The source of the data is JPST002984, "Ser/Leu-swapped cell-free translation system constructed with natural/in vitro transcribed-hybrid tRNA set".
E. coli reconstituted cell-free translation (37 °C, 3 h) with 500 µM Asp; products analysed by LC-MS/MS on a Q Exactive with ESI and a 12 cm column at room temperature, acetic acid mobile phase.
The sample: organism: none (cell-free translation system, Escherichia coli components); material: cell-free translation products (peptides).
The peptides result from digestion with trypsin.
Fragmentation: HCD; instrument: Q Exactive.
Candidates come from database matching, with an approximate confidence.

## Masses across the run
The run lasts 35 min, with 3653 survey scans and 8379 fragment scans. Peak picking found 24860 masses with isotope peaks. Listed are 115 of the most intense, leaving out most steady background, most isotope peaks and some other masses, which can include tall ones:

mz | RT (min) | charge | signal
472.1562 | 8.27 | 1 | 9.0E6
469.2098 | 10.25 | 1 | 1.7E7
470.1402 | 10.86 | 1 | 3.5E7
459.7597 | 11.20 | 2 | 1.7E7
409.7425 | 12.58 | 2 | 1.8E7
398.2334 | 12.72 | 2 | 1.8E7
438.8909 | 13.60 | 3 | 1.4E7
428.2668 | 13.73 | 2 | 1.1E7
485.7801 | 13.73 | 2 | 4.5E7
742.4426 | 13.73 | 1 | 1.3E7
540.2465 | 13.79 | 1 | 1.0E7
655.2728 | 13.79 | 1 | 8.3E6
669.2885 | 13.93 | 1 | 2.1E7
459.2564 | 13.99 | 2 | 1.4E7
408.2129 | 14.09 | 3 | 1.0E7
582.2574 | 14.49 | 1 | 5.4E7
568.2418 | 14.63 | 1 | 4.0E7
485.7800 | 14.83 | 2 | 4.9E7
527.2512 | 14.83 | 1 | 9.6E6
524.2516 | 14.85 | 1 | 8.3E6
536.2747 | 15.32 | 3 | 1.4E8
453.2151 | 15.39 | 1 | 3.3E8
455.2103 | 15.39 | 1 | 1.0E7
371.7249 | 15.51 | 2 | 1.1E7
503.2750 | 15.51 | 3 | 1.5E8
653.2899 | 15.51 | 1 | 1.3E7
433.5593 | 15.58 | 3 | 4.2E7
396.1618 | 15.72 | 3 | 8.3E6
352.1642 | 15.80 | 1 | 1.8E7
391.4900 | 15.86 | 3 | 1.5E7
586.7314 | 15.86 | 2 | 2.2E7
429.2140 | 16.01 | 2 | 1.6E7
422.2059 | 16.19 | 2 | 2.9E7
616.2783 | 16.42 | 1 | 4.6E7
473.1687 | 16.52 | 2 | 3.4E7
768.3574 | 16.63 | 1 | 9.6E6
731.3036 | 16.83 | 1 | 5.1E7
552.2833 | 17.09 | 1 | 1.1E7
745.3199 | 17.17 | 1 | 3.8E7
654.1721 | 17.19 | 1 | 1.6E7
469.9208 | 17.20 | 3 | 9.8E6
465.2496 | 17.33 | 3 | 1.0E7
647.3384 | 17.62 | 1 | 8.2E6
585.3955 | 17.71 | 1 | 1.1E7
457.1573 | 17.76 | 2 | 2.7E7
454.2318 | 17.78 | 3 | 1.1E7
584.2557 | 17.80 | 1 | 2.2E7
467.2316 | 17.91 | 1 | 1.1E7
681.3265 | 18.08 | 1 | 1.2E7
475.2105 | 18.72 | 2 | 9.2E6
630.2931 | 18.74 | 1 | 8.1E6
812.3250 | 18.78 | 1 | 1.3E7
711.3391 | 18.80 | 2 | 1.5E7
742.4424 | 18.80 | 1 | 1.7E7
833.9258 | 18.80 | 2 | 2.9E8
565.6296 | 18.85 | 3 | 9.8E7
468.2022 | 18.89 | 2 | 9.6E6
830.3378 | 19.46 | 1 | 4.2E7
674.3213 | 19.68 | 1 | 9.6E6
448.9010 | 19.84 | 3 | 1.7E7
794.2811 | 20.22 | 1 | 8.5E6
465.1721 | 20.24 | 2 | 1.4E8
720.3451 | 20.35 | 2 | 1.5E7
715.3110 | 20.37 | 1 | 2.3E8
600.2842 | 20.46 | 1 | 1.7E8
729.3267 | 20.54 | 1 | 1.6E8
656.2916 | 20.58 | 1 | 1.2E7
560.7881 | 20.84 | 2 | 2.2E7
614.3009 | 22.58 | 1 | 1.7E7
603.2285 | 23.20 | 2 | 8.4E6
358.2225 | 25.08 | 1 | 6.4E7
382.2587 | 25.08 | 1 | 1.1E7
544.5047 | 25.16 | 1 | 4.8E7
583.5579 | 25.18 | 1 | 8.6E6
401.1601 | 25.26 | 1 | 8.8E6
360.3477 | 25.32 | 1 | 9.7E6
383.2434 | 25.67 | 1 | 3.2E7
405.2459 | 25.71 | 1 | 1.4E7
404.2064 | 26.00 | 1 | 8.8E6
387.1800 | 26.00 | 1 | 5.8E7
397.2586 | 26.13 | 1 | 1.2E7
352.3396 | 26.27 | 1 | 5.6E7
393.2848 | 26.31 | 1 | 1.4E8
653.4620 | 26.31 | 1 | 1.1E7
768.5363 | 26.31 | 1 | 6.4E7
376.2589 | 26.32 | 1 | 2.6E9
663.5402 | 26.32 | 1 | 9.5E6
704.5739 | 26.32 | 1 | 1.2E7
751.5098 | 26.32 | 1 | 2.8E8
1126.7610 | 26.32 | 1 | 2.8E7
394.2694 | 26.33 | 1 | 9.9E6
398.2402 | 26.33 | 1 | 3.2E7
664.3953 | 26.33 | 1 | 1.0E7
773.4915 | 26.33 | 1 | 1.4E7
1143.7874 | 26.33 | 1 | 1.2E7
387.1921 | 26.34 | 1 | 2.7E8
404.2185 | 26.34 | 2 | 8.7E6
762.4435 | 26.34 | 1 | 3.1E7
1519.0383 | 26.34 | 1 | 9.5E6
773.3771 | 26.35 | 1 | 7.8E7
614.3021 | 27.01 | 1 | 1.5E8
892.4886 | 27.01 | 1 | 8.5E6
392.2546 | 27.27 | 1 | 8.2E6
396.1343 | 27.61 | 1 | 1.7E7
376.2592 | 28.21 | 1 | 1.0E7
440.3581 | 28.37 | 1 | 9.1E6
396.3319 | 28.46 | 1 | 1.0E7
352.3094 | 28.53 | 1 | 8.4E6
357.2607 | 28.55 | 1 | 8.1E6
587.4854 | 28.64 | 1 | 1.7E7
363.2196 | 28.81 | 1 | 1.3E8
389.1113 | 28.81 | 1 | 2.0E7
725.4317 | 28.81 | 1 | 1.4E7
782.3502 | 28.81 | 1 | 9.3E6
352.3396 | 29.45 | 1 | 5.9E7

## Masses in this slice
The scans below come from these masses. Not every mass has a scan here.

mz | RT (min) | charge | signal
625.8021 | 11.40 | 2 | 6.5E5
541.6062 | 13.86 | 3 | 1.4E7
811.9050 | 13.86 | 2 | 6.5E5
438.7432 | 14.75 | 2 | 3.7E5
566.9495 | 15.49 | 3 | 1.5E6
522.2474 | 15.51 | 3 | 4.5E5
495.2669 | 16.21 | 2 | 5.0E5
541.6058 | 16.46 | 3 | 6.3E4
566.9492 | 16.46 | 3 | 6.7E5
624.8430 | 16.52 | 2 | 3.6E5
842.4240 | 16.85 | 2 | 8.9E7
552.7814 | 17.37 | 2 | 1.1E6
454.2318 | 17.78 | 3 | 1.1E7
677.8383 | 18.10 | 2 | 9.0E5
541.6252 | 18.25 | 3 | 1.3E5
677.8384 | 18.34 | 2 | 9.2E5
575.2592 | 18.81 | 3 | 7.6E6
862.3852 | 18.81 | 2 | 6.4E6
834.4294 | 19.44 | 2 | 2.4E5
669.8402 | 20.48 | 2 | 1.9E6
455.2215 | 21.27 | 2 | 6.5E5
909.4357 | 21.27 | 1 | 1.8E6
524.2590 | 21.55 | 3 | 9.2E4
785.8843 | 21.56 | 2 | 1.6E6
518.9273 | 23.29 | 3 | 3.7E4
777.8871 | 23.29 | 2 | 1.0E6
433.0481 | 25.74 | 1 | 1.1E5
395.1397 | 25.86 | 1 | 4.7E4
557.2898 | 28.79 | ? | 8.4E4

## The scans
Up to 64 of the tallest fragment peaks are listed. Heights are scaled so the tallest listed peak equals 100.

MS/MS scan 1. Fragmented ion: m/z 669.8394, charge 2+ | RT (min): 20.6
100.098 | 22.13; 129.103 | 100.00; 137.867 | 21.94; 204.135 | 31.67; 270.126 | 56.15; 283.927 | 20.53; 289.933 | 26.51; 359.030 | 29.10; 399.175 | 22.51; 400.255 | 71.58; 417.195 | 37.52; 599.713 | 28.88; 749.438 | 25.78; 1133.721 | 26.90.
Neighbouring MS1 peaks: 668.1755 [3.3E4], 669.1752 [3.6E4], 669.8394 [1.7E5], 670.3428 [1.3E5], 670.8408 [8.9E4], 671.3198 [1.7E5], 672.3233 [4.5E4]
Shortlist:
1) KFDFDGDLPVGK with an M+1 precursor (0.60)
Fragment ions: 129.103 y1-H2O, 204.135 y2, 400.255 y4

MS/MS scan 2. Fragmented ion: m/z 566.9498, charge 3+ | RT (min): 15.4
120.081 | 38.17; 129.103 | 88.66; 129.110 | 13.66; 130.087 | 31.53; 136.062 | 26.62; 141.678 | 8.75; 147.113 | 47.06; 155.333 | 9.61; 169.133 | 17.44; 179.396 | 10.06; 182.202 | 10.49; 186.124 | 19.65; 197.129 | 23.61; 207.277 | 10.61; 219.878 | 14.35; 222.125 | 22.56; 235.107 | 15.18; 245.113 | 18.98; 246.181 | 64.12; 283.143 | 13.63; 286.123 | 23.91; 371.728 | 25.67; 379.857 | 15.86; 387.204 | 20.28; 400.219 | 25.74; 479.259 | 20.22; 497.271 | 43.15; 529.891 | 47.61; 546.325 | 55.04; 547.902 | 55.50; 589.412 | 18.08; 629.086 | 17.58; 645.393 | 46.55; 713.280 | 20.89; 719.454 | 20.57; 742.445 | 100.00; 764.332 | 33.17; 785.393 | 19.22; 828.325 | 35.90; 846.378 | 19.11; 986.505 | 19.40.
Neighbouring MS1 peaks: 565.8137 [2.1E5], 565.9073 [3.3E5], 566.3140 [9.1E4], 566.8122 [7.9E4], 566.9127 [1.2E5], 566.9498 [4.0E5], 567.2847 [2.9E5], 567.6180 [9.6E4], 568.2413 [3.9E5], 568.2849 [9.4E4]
Shortlist:
1) FDFDGFDLPVGKDVK (0.90)
Fragment ions: 120.081 imm F, 129.103 y1-H2O, 130.087 y1-NH3, 147.113 y1, 235.107 a2, 246.181 y2, 371.728 y7++, 400.219 int. VGKD, 497.271 int. PVGKD, 546.325 y5, 645.393 y6, 742.445 y7

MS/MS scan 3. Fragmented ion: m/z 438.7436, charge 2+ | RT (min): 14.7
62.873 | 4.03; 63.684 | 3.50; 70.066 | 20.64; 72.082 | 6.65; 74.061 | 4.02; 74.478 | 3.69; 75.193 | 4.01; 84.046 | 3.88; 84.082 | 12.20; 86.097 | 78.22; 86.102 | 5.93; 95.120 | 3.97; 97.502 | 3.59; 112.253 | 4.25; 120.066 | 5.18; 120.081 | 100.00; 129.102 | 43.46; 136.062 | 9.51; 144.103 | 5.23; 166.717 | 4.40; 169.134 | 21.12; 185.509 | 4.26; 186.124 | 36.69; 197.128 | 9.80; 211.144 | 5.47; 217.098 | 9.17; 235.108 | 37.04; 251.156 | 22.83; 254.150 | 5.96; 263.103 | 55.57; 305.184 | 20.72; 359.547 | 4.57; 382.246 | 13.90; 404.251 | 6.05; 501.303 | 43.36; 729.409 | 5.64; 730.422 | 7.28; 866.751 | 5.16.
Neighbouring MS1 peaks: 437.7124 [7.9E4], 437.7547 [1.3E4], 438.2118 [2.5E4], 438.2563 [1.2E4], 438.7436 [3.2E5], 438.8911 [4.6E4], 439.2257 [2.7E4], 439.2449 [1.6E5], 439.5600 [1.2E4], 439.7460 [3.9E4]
Shortlist: unidentified

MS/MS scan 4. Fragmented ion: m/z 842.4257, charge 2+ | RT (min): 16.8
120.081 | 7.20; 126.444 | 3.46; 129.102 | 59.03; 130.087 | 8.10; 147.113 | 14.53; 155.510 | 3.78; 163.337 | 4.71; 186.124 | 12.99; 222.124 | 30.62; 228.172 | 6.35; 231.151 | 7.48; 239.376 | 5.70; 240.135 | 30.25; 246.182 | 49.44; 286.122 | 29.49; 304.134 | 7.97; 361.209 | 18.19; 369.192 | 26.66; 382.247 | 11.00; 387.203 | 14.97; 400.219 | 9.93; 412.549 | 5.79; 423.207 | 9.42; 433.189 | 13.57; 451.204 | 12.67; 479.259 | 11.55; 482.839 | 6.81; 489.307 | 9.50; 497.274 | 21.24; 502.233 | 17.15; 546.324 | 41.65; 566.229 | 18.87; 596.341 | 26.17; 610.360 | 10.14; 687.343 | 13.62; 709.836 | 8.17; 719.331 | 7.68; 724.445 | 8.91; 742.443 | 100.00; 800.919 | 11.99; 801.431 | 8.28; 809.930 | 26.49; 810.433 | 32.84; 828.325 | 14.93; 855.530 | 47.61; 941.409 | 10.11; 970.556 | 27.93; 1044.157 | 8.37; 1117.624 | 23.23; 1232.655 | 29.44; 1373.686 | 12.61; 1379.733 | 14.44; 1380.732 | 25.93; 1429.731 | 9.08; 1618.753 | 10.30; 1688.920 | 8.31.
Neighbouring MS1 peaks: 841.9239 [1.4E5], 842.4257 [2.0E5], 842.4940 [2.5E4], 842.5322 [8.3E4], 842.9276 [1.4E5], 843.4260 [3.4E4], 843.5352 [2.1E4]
Shortlist:
1) [Formyl]-M[Oxidation]KFDFDTILPWVK (0.90)
Fragment ions: 120.081 imm F, 129.102 y1-H2O, 130.087 y1-NH3, 147.113 y1, 228.172 y2-H2O, 240.135 b2-CH4SO, 246.182 y2, 286.122 b2-H2O, 304.134 b2, 387.203 b3-CH4SO, 423.207 a3, 433.189 b3-H2O, 451.204 b3, 502.233 b4-CH4SO, 566.229 b4, 810.433 prec-CH4SO++, 828.325 b6, 1380.732 y11

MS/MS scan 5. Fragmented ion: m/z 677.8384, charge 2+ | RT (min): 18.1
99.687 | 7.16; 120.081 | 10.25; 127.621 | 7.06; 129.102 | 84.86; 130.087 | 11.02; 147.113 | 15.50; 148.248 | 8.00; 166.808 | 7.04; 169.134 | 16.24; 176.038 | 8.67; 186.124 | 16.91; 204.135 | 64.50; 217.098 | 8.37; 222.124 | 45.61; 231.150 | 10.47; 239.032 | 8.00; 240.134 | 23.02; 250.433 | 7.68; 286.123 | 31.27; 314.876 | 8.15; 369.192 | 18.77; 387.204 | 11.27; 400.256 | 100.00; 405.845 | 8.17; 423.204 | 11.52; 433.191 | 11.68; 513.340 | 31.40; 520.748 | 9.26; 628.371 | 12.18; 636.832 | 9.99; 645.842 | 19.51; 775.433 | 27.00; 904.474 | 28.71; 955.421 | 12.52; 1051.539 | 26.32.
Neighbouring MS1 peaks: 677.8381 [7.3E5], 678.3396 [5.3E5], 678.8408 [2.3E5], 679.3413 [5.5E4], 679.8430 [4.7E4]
Shortlist:
1) KFDFDVDSPVGK with an M+1 precursor (0.85)
Fragment ions: 120.081 imm F, 129.102 y1-H2O, 130.087 y1-NH3, 147.113 y1, 186.124 y2-H2O, 204.135 y2, 400.256 y4

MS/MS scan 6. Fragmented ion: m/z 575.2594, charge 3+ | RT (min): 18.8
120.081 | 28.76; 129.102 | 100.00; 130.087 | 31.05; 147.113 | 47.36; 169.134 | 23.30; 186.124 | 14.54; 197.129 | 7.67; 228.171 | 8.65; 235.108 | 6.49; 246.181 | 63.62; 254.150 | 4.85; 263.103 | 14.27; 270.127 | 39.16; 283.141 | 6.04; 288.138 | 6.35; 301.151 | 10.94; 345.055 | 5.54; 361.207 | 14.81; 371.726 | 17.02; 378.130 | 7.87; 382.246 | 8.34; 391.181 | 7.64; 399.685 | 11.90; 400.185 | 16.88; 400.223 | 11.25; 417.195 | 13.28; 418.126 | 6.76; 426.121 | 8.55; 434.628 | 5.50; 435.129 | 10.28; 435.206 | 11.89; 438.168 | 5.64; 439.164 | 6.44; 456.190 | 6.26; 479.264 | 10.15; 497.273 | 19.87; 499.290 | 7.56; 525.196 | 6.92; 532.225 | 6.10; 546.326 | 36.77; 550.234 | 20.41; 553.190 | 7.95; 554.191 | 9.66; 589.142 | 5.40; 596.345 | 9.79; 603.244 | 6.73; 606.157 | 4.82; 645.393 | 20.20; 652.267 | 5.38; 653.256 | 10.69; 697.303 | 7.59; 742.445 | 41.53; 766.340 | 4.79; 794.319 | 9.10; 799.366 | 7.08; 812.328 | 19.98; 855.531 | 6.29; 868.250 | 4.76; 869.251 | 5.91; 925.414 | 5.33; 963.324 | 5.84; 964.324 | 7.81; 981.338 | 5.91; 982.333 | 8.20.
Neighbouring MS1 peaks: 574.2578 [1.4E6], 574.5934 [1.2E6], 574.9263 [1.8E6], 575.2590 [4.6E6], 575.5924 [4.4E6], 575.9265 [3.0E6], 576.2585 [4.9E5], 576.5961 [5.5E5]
Shortlist:
1) [Formyl]-MKFDFDYFDSPVGK (0.40)
Fragment ions: 120.081 imm F, 129.102 y1-H2O, 130.087 y1-NH3, 147.113 y1, 186.124 y2-H2O, 254.150 int. PVG, 270.127 b2-H2O, 288.138 b2, 378.130 int. DFD, 382.246 y4-H2O, 417.195 b3-H2O, 435.206 b3, 525.196 int. FDFD, 532.225 b4-H2O, 550.234 b4, 697.303 b5, 794.319 b6-H2O, 812.328 b6

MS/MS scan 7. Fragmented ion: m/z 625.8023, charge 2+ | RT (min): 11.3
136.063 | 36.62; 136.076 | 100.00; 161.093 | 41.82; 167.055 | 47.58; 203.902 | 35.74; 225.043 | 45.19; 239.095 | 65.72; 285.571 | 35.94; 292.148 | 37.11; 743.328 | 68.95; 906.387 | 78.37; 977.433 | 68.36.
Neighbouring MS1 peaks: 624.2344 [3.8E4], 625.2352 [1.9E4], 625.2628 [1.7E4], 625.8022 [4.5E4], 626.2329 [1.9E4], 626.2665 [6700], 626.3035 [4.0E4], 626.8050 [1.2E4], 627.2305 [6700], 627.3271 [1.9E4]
Shortlist:
1) KAANDENYALAA (0.90)
Fragment ions: 136.076 imm Y, 161.093 y2, 743.328 b7, 906.387 b8, 977.433 b9

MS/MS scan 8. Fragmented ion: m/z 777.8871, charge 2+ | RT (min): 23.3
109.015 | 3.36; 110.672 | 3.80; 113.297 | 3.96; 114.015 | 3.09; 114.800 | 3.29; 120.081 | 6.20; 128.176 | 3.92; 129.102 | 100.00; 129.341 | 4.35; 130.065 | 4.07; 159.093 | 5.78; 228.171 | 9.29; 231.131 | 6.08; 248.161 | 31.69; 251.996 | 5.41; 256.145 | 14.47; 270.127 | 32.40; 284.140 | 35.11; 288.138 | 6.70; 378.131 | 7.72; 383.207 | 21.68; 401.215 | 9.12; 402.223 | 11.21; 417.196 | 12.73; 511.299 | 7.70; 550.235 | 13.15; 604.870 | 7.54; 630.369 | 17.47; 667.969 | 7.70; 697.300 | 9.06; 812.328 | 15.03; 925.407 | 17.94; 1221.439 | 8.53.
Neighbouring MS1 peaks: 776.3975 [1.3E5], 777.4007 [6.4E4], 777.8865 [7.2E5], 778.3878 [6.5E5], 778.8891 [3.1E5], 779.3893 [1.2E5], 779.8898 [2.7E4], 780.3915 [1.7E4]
Shortlist:
1) [Formyl]-MKFDFDLPWVKT (0.85)
Fragment ions: 120.081 imm F, 159.093 imm W, 231.131 y2-NH3, 248.161 y2, 270.127 b2-H2O, 288.138 b2, 378.131 int. DFD, 383.207 int. PWV, 417.196 b3-H2O, 511.299 int. PWVK, 550.235 b4, 630.369 y5, 697.300 b5, 812.328 b6, 925.407 b7

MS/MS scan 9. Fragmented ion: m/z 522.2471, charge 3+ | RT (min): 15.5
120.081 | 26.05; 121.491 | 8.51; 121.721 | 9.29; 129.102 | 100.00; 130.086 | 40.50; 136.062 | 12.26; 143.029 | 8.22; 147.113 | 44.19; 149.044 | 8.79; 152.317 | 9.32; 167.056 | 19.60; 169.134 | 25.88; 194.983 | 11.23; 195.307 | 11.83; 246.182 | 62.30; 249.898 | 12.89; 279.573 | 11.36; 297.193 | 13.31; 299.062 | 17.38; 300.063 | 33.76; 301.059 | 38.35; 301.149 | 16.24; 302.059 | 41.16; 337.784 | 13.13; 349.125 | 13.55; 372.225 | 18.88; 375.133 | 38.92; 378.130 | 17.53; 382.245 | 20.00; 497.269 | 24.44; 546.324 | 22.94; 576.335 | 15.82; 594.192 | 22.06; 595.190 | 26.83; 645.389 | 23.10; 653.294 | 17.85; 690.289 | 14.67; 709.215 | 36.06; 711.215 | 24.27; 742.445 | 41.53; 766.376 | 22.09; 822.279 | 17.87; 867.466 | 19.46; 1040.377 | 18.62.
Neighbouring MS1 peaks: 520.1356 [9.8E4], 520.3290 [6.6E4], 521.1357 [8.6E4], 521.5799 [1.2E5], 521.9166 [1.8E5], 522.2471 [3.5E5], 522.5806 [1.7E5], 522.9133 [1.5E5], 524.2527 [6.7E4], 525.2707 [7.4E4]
Shortlist:
1) KFDFDYFDSPVGK (0.60)
Fragment ions: 120.081 imm F, 129.102 y1-H2O, 130.086 y1-NH3, 147.113 y1, 382.245 y4-H2O, 653.294 b5

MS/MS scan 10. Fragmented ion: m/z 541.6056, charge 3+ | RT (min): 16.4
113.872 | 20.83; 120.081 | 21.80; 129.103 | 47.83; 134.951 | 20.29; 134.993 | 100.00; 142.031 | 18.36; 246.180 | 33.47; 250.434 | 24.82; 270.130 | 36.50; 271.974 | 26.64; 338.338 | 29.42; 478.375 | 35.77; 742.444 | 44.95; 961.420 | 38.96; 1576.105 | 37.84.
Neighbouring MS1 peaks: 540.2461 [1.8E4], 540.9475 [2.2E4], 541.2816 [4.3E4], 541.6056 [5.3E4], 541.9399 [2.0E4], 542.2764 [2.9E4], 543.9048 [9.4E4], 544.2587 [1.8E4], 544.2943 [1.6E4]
Shortlist:
1) FDQDFDLPVGKDVK (0.60)
Fragment ions: 120.081 imm F, 129.103 y1-H2O, 246.180 y2, 742.444 y7

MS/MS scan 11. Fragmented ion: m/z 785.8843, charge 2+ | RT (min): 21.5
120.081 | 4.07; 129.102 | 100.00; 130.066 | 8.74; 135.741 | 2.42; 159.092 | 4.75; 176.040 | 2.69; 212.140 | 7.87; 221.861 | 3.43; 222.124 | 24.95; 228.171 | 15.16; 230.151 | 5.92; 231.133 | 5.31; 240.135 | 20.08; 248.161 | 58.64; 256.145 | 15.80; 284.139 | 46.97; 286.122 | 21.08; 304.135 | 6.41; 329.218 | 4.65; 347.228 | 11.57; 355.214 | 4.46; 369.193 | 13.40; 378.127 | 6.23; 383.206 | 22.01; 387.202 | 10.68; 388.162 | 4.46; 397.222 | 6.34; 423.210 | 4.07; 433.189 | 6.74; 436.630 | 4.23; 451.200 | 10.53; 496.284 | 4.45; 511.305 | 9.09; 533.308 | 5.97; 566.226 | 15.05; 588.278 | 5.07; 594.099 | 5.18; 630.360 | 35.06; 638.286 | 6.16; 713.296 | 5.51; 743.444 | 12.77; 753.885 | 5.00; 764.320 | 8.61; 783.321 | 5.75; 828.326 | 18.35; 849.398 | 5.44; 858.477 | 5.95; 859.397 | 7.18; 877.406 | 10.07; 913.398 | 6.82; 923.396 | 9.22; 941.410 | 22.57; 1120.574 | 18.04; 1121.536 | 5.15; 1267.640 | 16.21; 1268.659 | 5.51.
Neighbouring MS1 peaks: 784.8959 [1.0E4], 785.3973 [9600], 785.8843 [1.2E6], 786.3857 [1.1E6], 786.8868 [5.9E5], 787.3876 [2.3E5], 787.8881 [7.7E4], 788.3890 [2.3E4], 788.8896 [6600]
Compared with scan 8, the neutral mass is about 15.99 Da heavier. Shared peaks include scan 8's y2 and y5. Shifted by that mass: that scan's b2 to 304.135, b4 to 566.226, b5 to 713.296, b6 to 828.326, b7 to 941.410.
Shortlist:
1) [Formyl]-M[Oxidation]KFDFDLPWVKT (0.90)
Fragment ions: 120.081 imm F, 159.092 imm W, 176.040 b1, 228.171 int. VK, 230.151 y2-H2O, 231.133 y2-NH3, 240.135 b2-CH4SO, 248.161 y2, 256.145 int. PW-CO, 284.139 int. PW, 286.122 b2-H2O, 304.135 b2, 329.218 y3-H2O, 347.228 y3, 378.127 int. DFD, 383.206 int. PWV, 387.202 b3-CH4SO, 397.222 int. LPW, 423.210 a3, 433.189 b3-H2O, 451.200 b3, 511.305 int. PWVK, 533.308 y4, 566.226 b4, 630.360 y5, 713.296 b5, 743.444 y6, 753.885 prec-CH4SO++, 828.326 b6, 858.477 y7, 877.406 b7-CH4SO, 923.396 b7-H2O, 941.410 b7, 1120.574 y9, 1267.640 y10

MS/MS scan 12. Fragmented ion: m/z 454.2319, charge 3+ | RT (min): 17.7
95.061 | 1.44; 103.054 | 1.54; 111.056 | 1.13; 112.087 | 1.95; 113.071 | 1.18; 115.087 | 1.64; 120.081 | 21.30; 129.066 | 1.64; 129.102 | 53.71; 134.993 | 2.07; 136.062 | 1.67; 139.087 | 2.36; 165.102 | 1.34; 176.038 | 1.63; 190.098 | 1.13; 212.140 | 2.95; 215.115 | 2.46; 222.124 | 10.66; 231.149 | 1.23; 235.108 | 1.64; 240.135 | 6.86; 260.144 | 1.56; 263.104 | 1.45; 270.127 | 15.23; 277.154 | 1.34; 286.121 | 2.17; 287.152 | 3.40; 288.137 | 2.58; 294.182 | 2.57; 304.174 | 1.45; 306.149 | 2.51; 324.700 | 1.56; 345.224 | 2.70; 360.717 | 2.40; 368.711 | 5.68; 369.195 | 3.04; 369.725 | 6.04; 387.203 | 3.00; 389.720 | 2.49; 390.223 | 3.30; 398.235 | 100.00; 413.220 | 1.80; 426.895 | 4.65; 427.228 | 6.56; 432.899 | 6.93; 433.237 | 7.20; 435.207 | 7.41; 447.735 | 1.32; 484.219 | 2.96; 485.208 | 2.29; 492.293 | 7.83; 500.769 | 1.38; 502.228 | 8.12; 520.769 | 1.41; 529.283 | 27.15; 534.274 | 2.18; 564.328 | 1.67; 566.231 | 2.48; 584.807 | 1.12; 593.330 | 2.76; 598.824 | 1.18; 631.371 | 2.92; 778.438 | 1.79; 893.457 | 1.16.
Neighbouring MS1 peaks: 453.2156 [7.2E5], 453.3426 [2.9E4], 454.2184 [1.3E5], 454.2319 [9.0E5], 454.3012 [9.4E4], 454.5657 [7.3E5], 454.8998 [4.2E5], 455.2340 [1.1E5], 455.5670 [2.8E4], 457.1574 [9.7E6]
Shortlist: unidentified

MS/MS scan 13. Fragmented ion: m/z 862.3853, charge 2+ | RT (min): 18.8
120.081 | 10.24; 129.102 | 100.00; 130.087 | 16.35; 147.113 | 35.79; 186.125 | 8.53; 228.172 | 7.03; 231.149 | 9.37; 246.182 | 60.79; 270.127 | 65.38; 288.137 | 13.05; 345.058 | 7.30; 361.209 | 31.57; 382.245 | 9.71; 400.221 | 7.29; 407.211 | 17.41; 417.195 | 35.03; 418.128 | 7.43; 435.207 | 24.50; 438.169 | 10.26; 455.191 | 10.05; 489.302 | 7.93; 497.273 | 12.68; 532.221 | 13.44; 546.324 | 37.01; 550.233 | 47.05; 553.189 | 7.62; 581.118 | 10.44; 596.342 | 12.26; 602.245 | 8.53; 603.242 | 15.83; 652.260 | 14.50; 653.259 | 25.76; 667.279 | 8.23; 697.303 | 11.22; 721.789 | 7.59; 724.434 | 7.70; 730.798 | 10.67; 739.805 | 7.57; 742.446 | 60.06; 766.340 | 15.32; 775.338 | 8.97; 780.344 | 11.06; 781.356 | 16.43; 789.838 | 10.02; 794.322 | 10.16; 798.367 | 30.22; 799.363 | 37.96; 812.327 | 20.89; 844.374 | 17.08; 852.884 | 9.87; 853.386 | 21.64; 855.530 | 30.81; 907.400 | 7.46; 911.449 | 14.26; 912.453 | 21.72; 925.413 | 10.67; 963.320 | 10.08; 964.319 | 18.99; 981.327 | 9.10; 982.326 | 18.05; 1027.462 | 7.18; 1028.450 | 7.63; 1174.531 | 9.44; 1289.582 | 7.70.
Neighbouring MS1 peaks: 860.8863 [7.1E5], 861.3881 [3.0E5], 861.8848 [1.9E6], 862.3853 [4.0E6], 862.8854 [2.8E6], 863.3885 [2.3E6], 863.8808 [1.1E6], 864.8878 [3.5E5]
Shortlist:
1) [Formyl]-MKFDFDYFDSPVGK (0.40)
Fragment ions: 120.081 imm F, 129.102 y1-H2O, 130.087 y1-NH3, 147.113 y1, 186.125 y2-H2O, 270.127 b2-H2O, 288.137 b2, 382.245 y4-H2O, 407.211 a3, 417.195 b3-H2O, 435.207 b3, 532.221 b4-H2O, 550.233 b4, 697.303 b5, 794.322 b6-H2O, 812.327 b6, 853.386 prec-H2O++, 912.453 y8, 1027.462 y9, 1174.531 y10, 1289.582 y11

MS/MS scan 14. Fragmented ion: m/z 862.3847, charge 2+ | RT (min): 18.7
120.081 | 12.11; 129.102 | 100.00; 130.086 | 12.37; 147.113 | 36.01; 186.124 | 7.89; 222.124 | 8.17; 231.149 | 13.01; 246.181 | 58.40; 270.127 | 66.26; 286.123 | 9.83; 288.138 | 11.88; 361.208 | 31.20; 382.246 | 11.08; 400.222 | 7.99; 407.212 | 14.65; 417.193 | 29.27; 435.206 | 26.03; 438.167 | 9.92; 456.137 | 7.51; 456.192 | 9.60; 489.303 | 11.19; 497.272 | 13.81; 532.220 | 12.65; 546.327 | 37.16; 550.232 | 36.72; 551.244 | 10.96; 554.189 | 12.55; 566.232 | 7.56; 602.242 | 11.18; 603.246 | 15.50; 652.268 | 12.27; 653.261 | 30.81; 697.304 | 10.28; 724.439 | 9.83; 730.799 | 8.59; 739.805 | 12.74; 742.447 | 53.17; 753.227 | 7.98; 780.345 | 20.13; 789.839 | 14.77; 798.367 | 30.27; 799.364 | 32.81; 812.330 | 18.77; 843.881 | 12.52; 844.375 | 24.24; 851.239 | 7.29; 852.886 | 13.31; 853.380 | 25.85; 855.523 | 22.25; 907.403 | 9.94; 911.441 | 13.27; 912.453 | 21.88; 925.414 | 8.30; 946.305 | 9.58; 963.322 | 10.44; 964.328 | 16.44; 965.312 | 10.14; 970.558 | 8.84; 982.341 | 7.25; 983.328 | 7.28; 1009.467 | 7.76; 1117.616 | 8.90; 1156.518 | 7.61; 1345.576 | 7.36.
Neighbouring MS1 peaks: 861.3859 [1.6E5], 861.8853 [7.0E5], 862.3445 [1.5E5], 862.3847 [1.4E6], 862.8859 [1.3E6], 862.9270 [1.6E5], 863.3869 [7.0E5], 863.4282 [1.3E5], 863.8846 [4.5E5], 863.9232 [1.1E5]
Shortlist:
1) [Formyl]-MKFDFDYFDSPVGK (0.40)
Fragment ions: 120.081 imm F, 129.102 y1-H2O, 130.086 y1-NH3, 147.113 y1, 186.124 y2-H2O, 270.127 b2-H2O, 288.138 b2, 382.246 y4-H2O, 407.212 a3, 417.193 b3-H2O, 435.206 b3, 532.220 b4-H2O, 550.232 b4, 697.304 b5, 812.330 b6, 853.380 prec-H2O++, 912.453 y8, 1009.467 y9-H2O

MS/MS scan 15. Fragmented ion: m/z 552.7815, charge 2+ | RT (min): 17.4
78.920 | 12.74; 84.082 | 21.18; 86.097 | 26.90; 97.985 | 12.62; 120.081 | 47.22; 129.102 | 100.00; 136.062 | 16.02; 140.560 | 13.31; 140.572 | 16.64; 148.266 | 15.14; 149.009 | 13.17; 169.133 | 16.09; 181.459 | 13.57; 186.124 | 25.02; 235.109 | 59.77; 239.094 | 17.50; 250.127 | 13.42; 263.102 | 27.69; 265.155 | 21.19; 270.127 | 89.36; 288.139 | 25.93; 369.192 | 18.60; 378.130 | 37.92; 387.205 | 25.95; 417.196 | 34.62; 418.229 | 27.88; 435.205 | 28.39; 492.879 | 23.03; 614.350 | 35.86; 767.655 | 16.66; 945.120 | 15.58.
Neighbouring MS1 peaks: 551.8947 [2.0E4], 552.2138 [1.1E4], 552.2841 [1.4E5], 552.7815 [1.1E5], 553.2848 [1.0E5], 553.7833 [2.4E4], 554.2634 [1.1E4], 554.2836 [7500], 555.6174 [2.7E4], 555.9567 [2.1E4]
Shortlist:
1) DFDLPVGKDV (0.85)
Fragment ions: 84.082 imm K-NH3, 86.097 imm L/I, 120.081 imm F, 235.109 a2, 263.102 b2, 378.130 b3, 418.229 y4, 614.350 y6

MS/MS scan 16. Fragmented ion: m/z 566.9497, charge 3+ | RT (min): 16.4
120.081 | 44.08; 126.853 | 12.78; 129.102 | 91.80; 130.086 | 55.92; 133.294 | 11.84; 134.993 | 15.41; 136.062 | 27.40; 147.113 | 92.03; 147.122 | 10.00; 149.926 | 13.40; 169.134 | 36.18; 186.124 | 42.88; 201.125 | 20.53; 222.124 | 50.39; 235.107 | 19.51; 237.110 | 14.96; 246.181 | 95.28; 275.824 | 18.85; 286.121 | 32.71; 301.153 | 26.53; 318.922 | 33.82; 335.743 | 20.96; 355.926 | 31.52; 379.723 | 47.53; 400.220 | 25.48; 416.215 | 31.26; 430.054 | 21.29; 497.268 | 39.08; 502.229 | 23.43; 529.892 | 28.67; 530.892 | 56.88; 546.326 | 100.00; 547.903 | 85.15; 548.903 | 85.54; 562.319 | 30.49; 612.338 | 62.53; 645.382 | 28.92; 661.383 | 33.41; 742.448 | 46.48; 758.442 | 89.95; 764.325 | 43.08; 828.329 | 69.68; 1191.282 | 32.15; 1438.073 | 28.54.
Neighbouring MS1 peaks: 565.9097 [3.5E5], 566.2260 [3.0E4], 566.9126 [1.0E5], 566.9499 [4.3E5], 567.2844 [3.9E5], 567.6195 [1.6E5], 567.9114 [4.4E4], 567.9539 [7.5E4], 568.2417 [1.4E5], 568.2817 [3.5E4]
The same precursor as scan 2. Recurring here: that scan's y1, y2, y5 and y7.
Shortlist:
1) FDFDGFDLPVGKDVK (0.90)
Fragment ions: 120.081 imm F, 129.102 y1-H2O, 130.086 y1-NH3, 147.113 y1, 235.107 a2, 246.181 y2, 301.153 int. GKD, 400.220 int. VGKD, 546.326 y5, 742.448 y7

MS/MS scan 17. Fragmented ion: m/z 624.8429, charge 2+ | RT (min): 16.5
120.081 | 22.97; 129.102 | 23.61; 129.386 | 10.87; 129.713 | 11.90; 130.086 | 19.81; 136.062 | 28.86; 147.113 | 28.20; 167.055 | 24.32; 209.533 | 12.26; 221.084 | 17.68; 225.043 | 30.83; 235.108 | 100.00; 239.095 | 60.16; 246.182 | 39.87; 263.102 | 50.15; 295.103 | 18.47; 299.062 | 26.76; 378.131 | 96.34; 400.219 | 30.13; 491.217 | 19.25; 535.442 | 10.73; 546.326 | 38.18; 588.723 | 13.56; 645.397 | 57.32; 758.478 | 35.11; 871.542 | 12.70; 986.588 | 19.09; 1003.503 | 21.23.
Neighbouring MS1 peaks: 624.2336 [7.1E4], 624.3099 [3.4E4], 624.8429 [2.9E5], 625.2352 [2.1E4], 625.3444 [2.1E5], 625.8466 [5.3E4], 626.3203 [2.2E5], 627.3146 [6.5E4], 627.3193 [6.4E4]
Shortlist:
1) DFDLLVGKDVK (0.75)
Fragment ions: 120.081 imm F, 129.102 y1-H2O, 130.086 y1-NH3, 147.113 y1, 235.108 a2, 246.182 y2, 263.102 b2, 378.131 b3, 400.219 int. VGKD, 491.217 b4, 546.326 y5, 645.397 y6, 758.478 y7, 986.588 y9, 1003.503 b9

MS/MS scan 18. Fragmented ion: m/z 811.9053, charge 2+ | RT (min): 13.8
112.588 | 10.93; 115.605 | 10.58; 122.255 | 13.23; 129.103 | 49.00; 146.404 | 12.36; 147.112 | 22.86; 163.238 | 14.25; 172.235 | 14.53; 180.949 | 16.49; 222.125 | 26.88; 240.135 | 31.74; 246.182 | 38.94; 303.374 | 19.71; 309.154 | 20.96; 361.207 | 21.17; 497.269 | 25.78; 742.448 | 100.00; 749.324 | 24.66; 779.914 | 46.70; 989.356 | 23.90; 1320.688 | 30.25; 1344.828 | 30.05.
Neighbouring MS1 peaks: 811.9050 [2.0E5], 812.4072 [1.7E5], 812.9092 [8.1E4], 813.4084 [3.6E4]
Shortlist:
1) FDFDQDLPVGKDVK (0.85)
Fragment ions: 129.103 y1-H2O, 147.112 y1, 246.182 y2, 361.207 y3, 497.269 int. PVGKD, 742.448 y7

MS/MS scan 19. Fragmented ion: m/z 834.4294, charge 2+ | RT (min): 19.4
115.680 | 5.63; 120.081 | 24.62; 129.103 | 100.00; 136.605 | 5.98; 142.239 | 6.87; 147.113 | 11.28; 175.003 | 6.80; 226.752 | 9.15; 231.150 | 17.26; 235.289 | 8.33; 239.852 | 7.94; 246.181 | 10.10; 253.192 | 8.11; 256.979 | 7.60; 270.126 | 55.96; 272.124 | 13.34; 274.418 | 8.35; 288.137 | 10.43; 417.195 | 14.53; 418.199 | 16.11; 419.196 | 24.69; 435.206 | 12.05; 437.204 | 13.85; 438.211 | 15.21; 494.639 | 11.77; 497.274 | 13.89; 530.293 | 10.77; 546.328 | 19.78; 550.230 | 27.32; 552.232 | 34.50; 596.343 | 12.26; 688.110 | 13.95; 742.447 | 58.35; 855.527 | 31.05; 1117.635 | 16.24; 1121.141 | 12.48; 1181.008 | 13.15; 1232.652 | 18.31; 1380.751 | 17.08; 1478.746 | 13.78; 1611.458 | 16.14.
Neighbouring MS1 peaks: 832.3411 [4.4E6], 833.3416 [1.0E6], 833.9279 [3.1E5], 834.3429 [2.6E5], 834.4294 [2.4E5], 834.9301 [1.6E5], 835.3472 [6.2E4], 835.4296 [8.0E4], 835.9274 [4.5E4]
Shortlist:
1) [Formyl]-MKFDFDTILPWVK (0.35)
Fragment ions: 120.081 imm F, 129.103 y1-H2O, 147.113 y1, 246.181 y2, 270.126 b2-H2O, 288.137 b2, 417.195 b3-H2O, 435.206 b3, 550.230 b4

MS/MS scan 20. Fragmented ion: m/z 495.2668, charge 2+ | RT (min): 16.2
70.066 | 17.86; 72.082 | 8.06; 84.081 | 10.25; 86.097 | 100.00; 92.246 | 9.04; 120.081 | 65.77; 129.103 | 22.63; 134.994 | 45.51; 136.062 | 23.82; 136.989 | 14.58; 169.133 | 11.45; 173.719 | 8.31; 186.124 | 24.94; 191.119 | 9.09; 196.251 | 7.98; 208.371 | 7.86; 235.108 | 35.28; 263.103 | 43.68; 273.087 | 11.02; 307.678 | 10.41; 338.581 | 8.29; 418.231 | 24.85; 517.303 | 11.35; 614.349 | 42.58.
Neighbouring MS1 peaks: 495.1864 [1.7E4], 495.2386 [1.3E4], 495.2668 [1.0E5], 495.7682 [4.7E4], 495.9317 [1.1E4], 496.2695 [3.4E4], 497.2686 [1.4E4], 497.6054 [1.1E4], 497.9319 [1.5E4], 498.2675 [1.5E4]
Against scan 15, this peptide measures about 115.03 Da lighter. Recurring here: scan 15's y4 and y6. Moved by the same mass: scan 15's b3 to 263.103 (b2 here).
Shortlist:
1) FDLPVGKDV (0.99)
Fragment ions: 70.066 imm P, 72.082 imm V, 84.081 imm K-NH3, 86.097 imm L/I, 120.081 imm F, 186.124 int. GK, 235.108 a2, 263.103 b2, 307.678 y6++, 418.231 y4, 517.303 y5, 614.349 y6

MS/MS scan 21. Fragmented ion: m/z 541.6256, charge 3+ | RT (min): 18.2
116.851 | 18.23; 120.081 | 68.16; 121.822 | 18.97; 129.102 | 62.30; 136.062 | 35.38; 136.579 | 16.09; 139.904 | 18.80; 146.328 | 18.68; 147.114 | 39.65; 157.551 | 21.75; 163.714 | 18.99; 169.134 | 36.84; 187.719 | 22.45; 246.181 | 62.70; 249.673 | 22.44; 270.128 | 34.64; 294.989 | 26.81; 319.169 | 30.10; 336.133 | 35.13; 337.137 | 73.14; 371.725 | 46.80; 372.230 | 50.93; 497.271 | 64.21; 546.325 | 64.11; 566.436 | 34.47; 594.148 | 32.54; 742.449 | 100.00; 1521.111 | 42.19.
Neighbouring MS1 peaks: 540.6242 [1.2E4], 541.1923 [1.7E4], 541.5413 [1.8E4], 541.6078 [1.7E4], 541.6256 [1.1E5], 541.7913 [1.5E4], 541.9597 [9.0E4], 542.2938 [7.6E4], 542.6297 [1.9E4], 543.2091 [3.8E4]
Shortlist:
1) KFDFDNLPVGKDVK with an M+1 precursor (0.90)
Fragment ions: 120.081 imm F, 129.102 y1-H2O, 147.114 y1, 246.181 y2, 371.725 y7++, 372.230 y7++ M+1, 497.271 int. PVGKD, 546.325 y5, 742.449 y7

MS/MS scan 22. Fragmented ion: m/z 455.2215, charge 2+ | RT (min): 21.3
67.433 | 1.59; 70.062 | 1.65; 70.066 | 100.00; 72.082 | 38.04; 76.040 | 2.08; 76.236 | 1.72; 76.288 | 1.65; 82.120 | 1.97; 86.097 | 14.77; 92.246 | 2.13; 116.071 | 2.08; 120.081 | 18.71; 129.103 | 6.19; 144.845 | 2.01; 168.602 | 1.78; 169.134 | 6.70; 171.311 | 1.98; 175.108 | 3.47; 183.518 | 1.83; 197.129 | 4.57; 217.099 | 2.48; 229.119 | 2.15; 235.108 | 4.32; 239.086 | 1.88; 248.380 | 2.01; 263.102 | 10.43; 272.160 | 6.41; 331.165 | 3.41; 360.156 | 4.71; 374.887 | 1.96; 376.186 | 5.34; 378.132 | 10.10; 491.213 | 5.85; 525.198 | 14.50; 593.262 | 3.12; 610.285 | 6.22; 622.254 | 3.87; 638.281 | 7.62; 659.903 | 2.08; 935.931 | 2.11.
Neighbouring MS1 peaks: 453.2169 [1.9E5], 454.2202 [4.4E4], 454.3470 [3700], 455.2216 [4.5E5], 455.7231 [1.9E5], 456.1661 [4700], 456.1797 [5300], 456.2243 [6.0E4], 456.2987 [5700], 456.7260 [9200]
Shortlist:
1) FDFDLPVG (0.95)
Fragment ions: 70.066 imm P, 72.082 imm V, 76.040 y1, 86.097 imm L/I, 120.081 imm F, 169.134 int. PV-CO, 175.108 y2, 197.129 int. PV, 229.119 int. DL, 235.108 a2, 263.102 b2, 272.160 y3, 376.186 int. FDL, 378.132 int. DFD, 491.213 int. DFDL, 525.198 b4, 610.285 a5, 638.281 b5

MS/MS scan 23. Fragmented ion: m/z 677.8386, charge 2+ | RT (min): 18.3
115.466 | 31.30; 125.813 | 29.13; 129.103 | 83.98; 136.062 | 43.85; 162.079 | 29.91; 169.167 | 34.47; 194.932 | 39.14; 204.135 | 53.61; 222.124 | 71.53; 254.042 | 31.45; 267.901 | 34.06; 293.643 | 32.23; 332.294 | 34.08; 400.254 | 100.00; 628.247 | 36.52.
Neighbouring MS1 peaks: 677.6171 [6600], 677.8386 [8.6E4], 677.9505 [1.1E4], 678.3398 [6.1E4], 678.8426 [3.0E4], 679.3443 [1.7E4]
Shortlist:
1) KFDFDVDSPVGK with an M+1 precursor (0.60)
Fragment ions: 129.103 y1-H2O, 204.135 y2, 400.254 y4

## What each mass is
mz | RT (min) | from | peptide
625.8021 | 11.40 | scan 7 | KAANDENYALAA
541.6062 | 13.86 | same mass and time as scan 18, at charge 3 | FDFDQDLPVGKDVK
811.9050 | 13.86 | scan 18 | FDFDQDLPVGKDVK
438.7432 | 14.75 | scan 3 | unknown
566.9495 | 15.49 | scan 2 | FDFDGFDLPVGKDVK
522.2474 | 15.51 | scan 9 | KFDFDYFDSPVGK (uncertain)
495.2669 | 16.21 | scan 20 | FDLPVGKDV
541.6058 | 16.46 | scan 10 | FDQDFDLPVGKDVK (uncertain)
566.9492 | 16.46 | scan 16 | FDFDGFDLPVGKDVK
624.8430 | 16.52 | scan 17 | DFDLLVGKDVK (uncertain)
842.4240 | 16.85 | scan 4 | [Formyl]-M[Oxidation]KFDFDTILPWVK
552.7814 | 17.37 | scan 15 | DFDLPVGKDV
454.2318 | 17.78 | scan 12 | unknown
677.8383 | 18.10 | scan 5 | KFDFDVDSPVGK with an M+1 precursor
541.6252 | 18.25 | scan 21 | KFDFDNLPVGKDVK with an M+1 precursor
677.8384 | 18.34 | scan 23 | KFDFDVDSPVGK with an M+1 precursor (uncertain)
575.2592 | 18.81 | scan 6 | [Formyl]-MKFDFDYFDSPVGK (only a guess)
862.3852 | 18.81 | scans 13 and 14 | [Formyl]-MKFDFDYFDSPVGK (only a guess)
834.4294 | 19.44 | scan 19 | [Formyl]-MKFDFDTILPWVK (only a guess)
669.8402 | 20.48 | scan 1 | KFDFDGDLPVGK with an M+1 precursor (uncertain)
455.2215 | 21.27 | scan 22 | FDFDLPVG
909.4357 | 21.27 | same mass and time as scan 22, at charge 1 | FDFDLPVG
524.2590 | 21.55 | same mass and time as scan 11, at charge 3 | [Formyl]-M[Oxidation]KFDFDLPWVKT
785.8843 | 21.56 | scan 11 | [Formyl]-M[Oxidation]KFDFDLPWVKT
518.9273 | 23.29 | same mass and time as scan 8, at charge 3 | [Formyl]-MKFDFDLPWVKT
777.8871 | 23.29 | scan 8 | [Formyl]-MKFDFDLPWVKT
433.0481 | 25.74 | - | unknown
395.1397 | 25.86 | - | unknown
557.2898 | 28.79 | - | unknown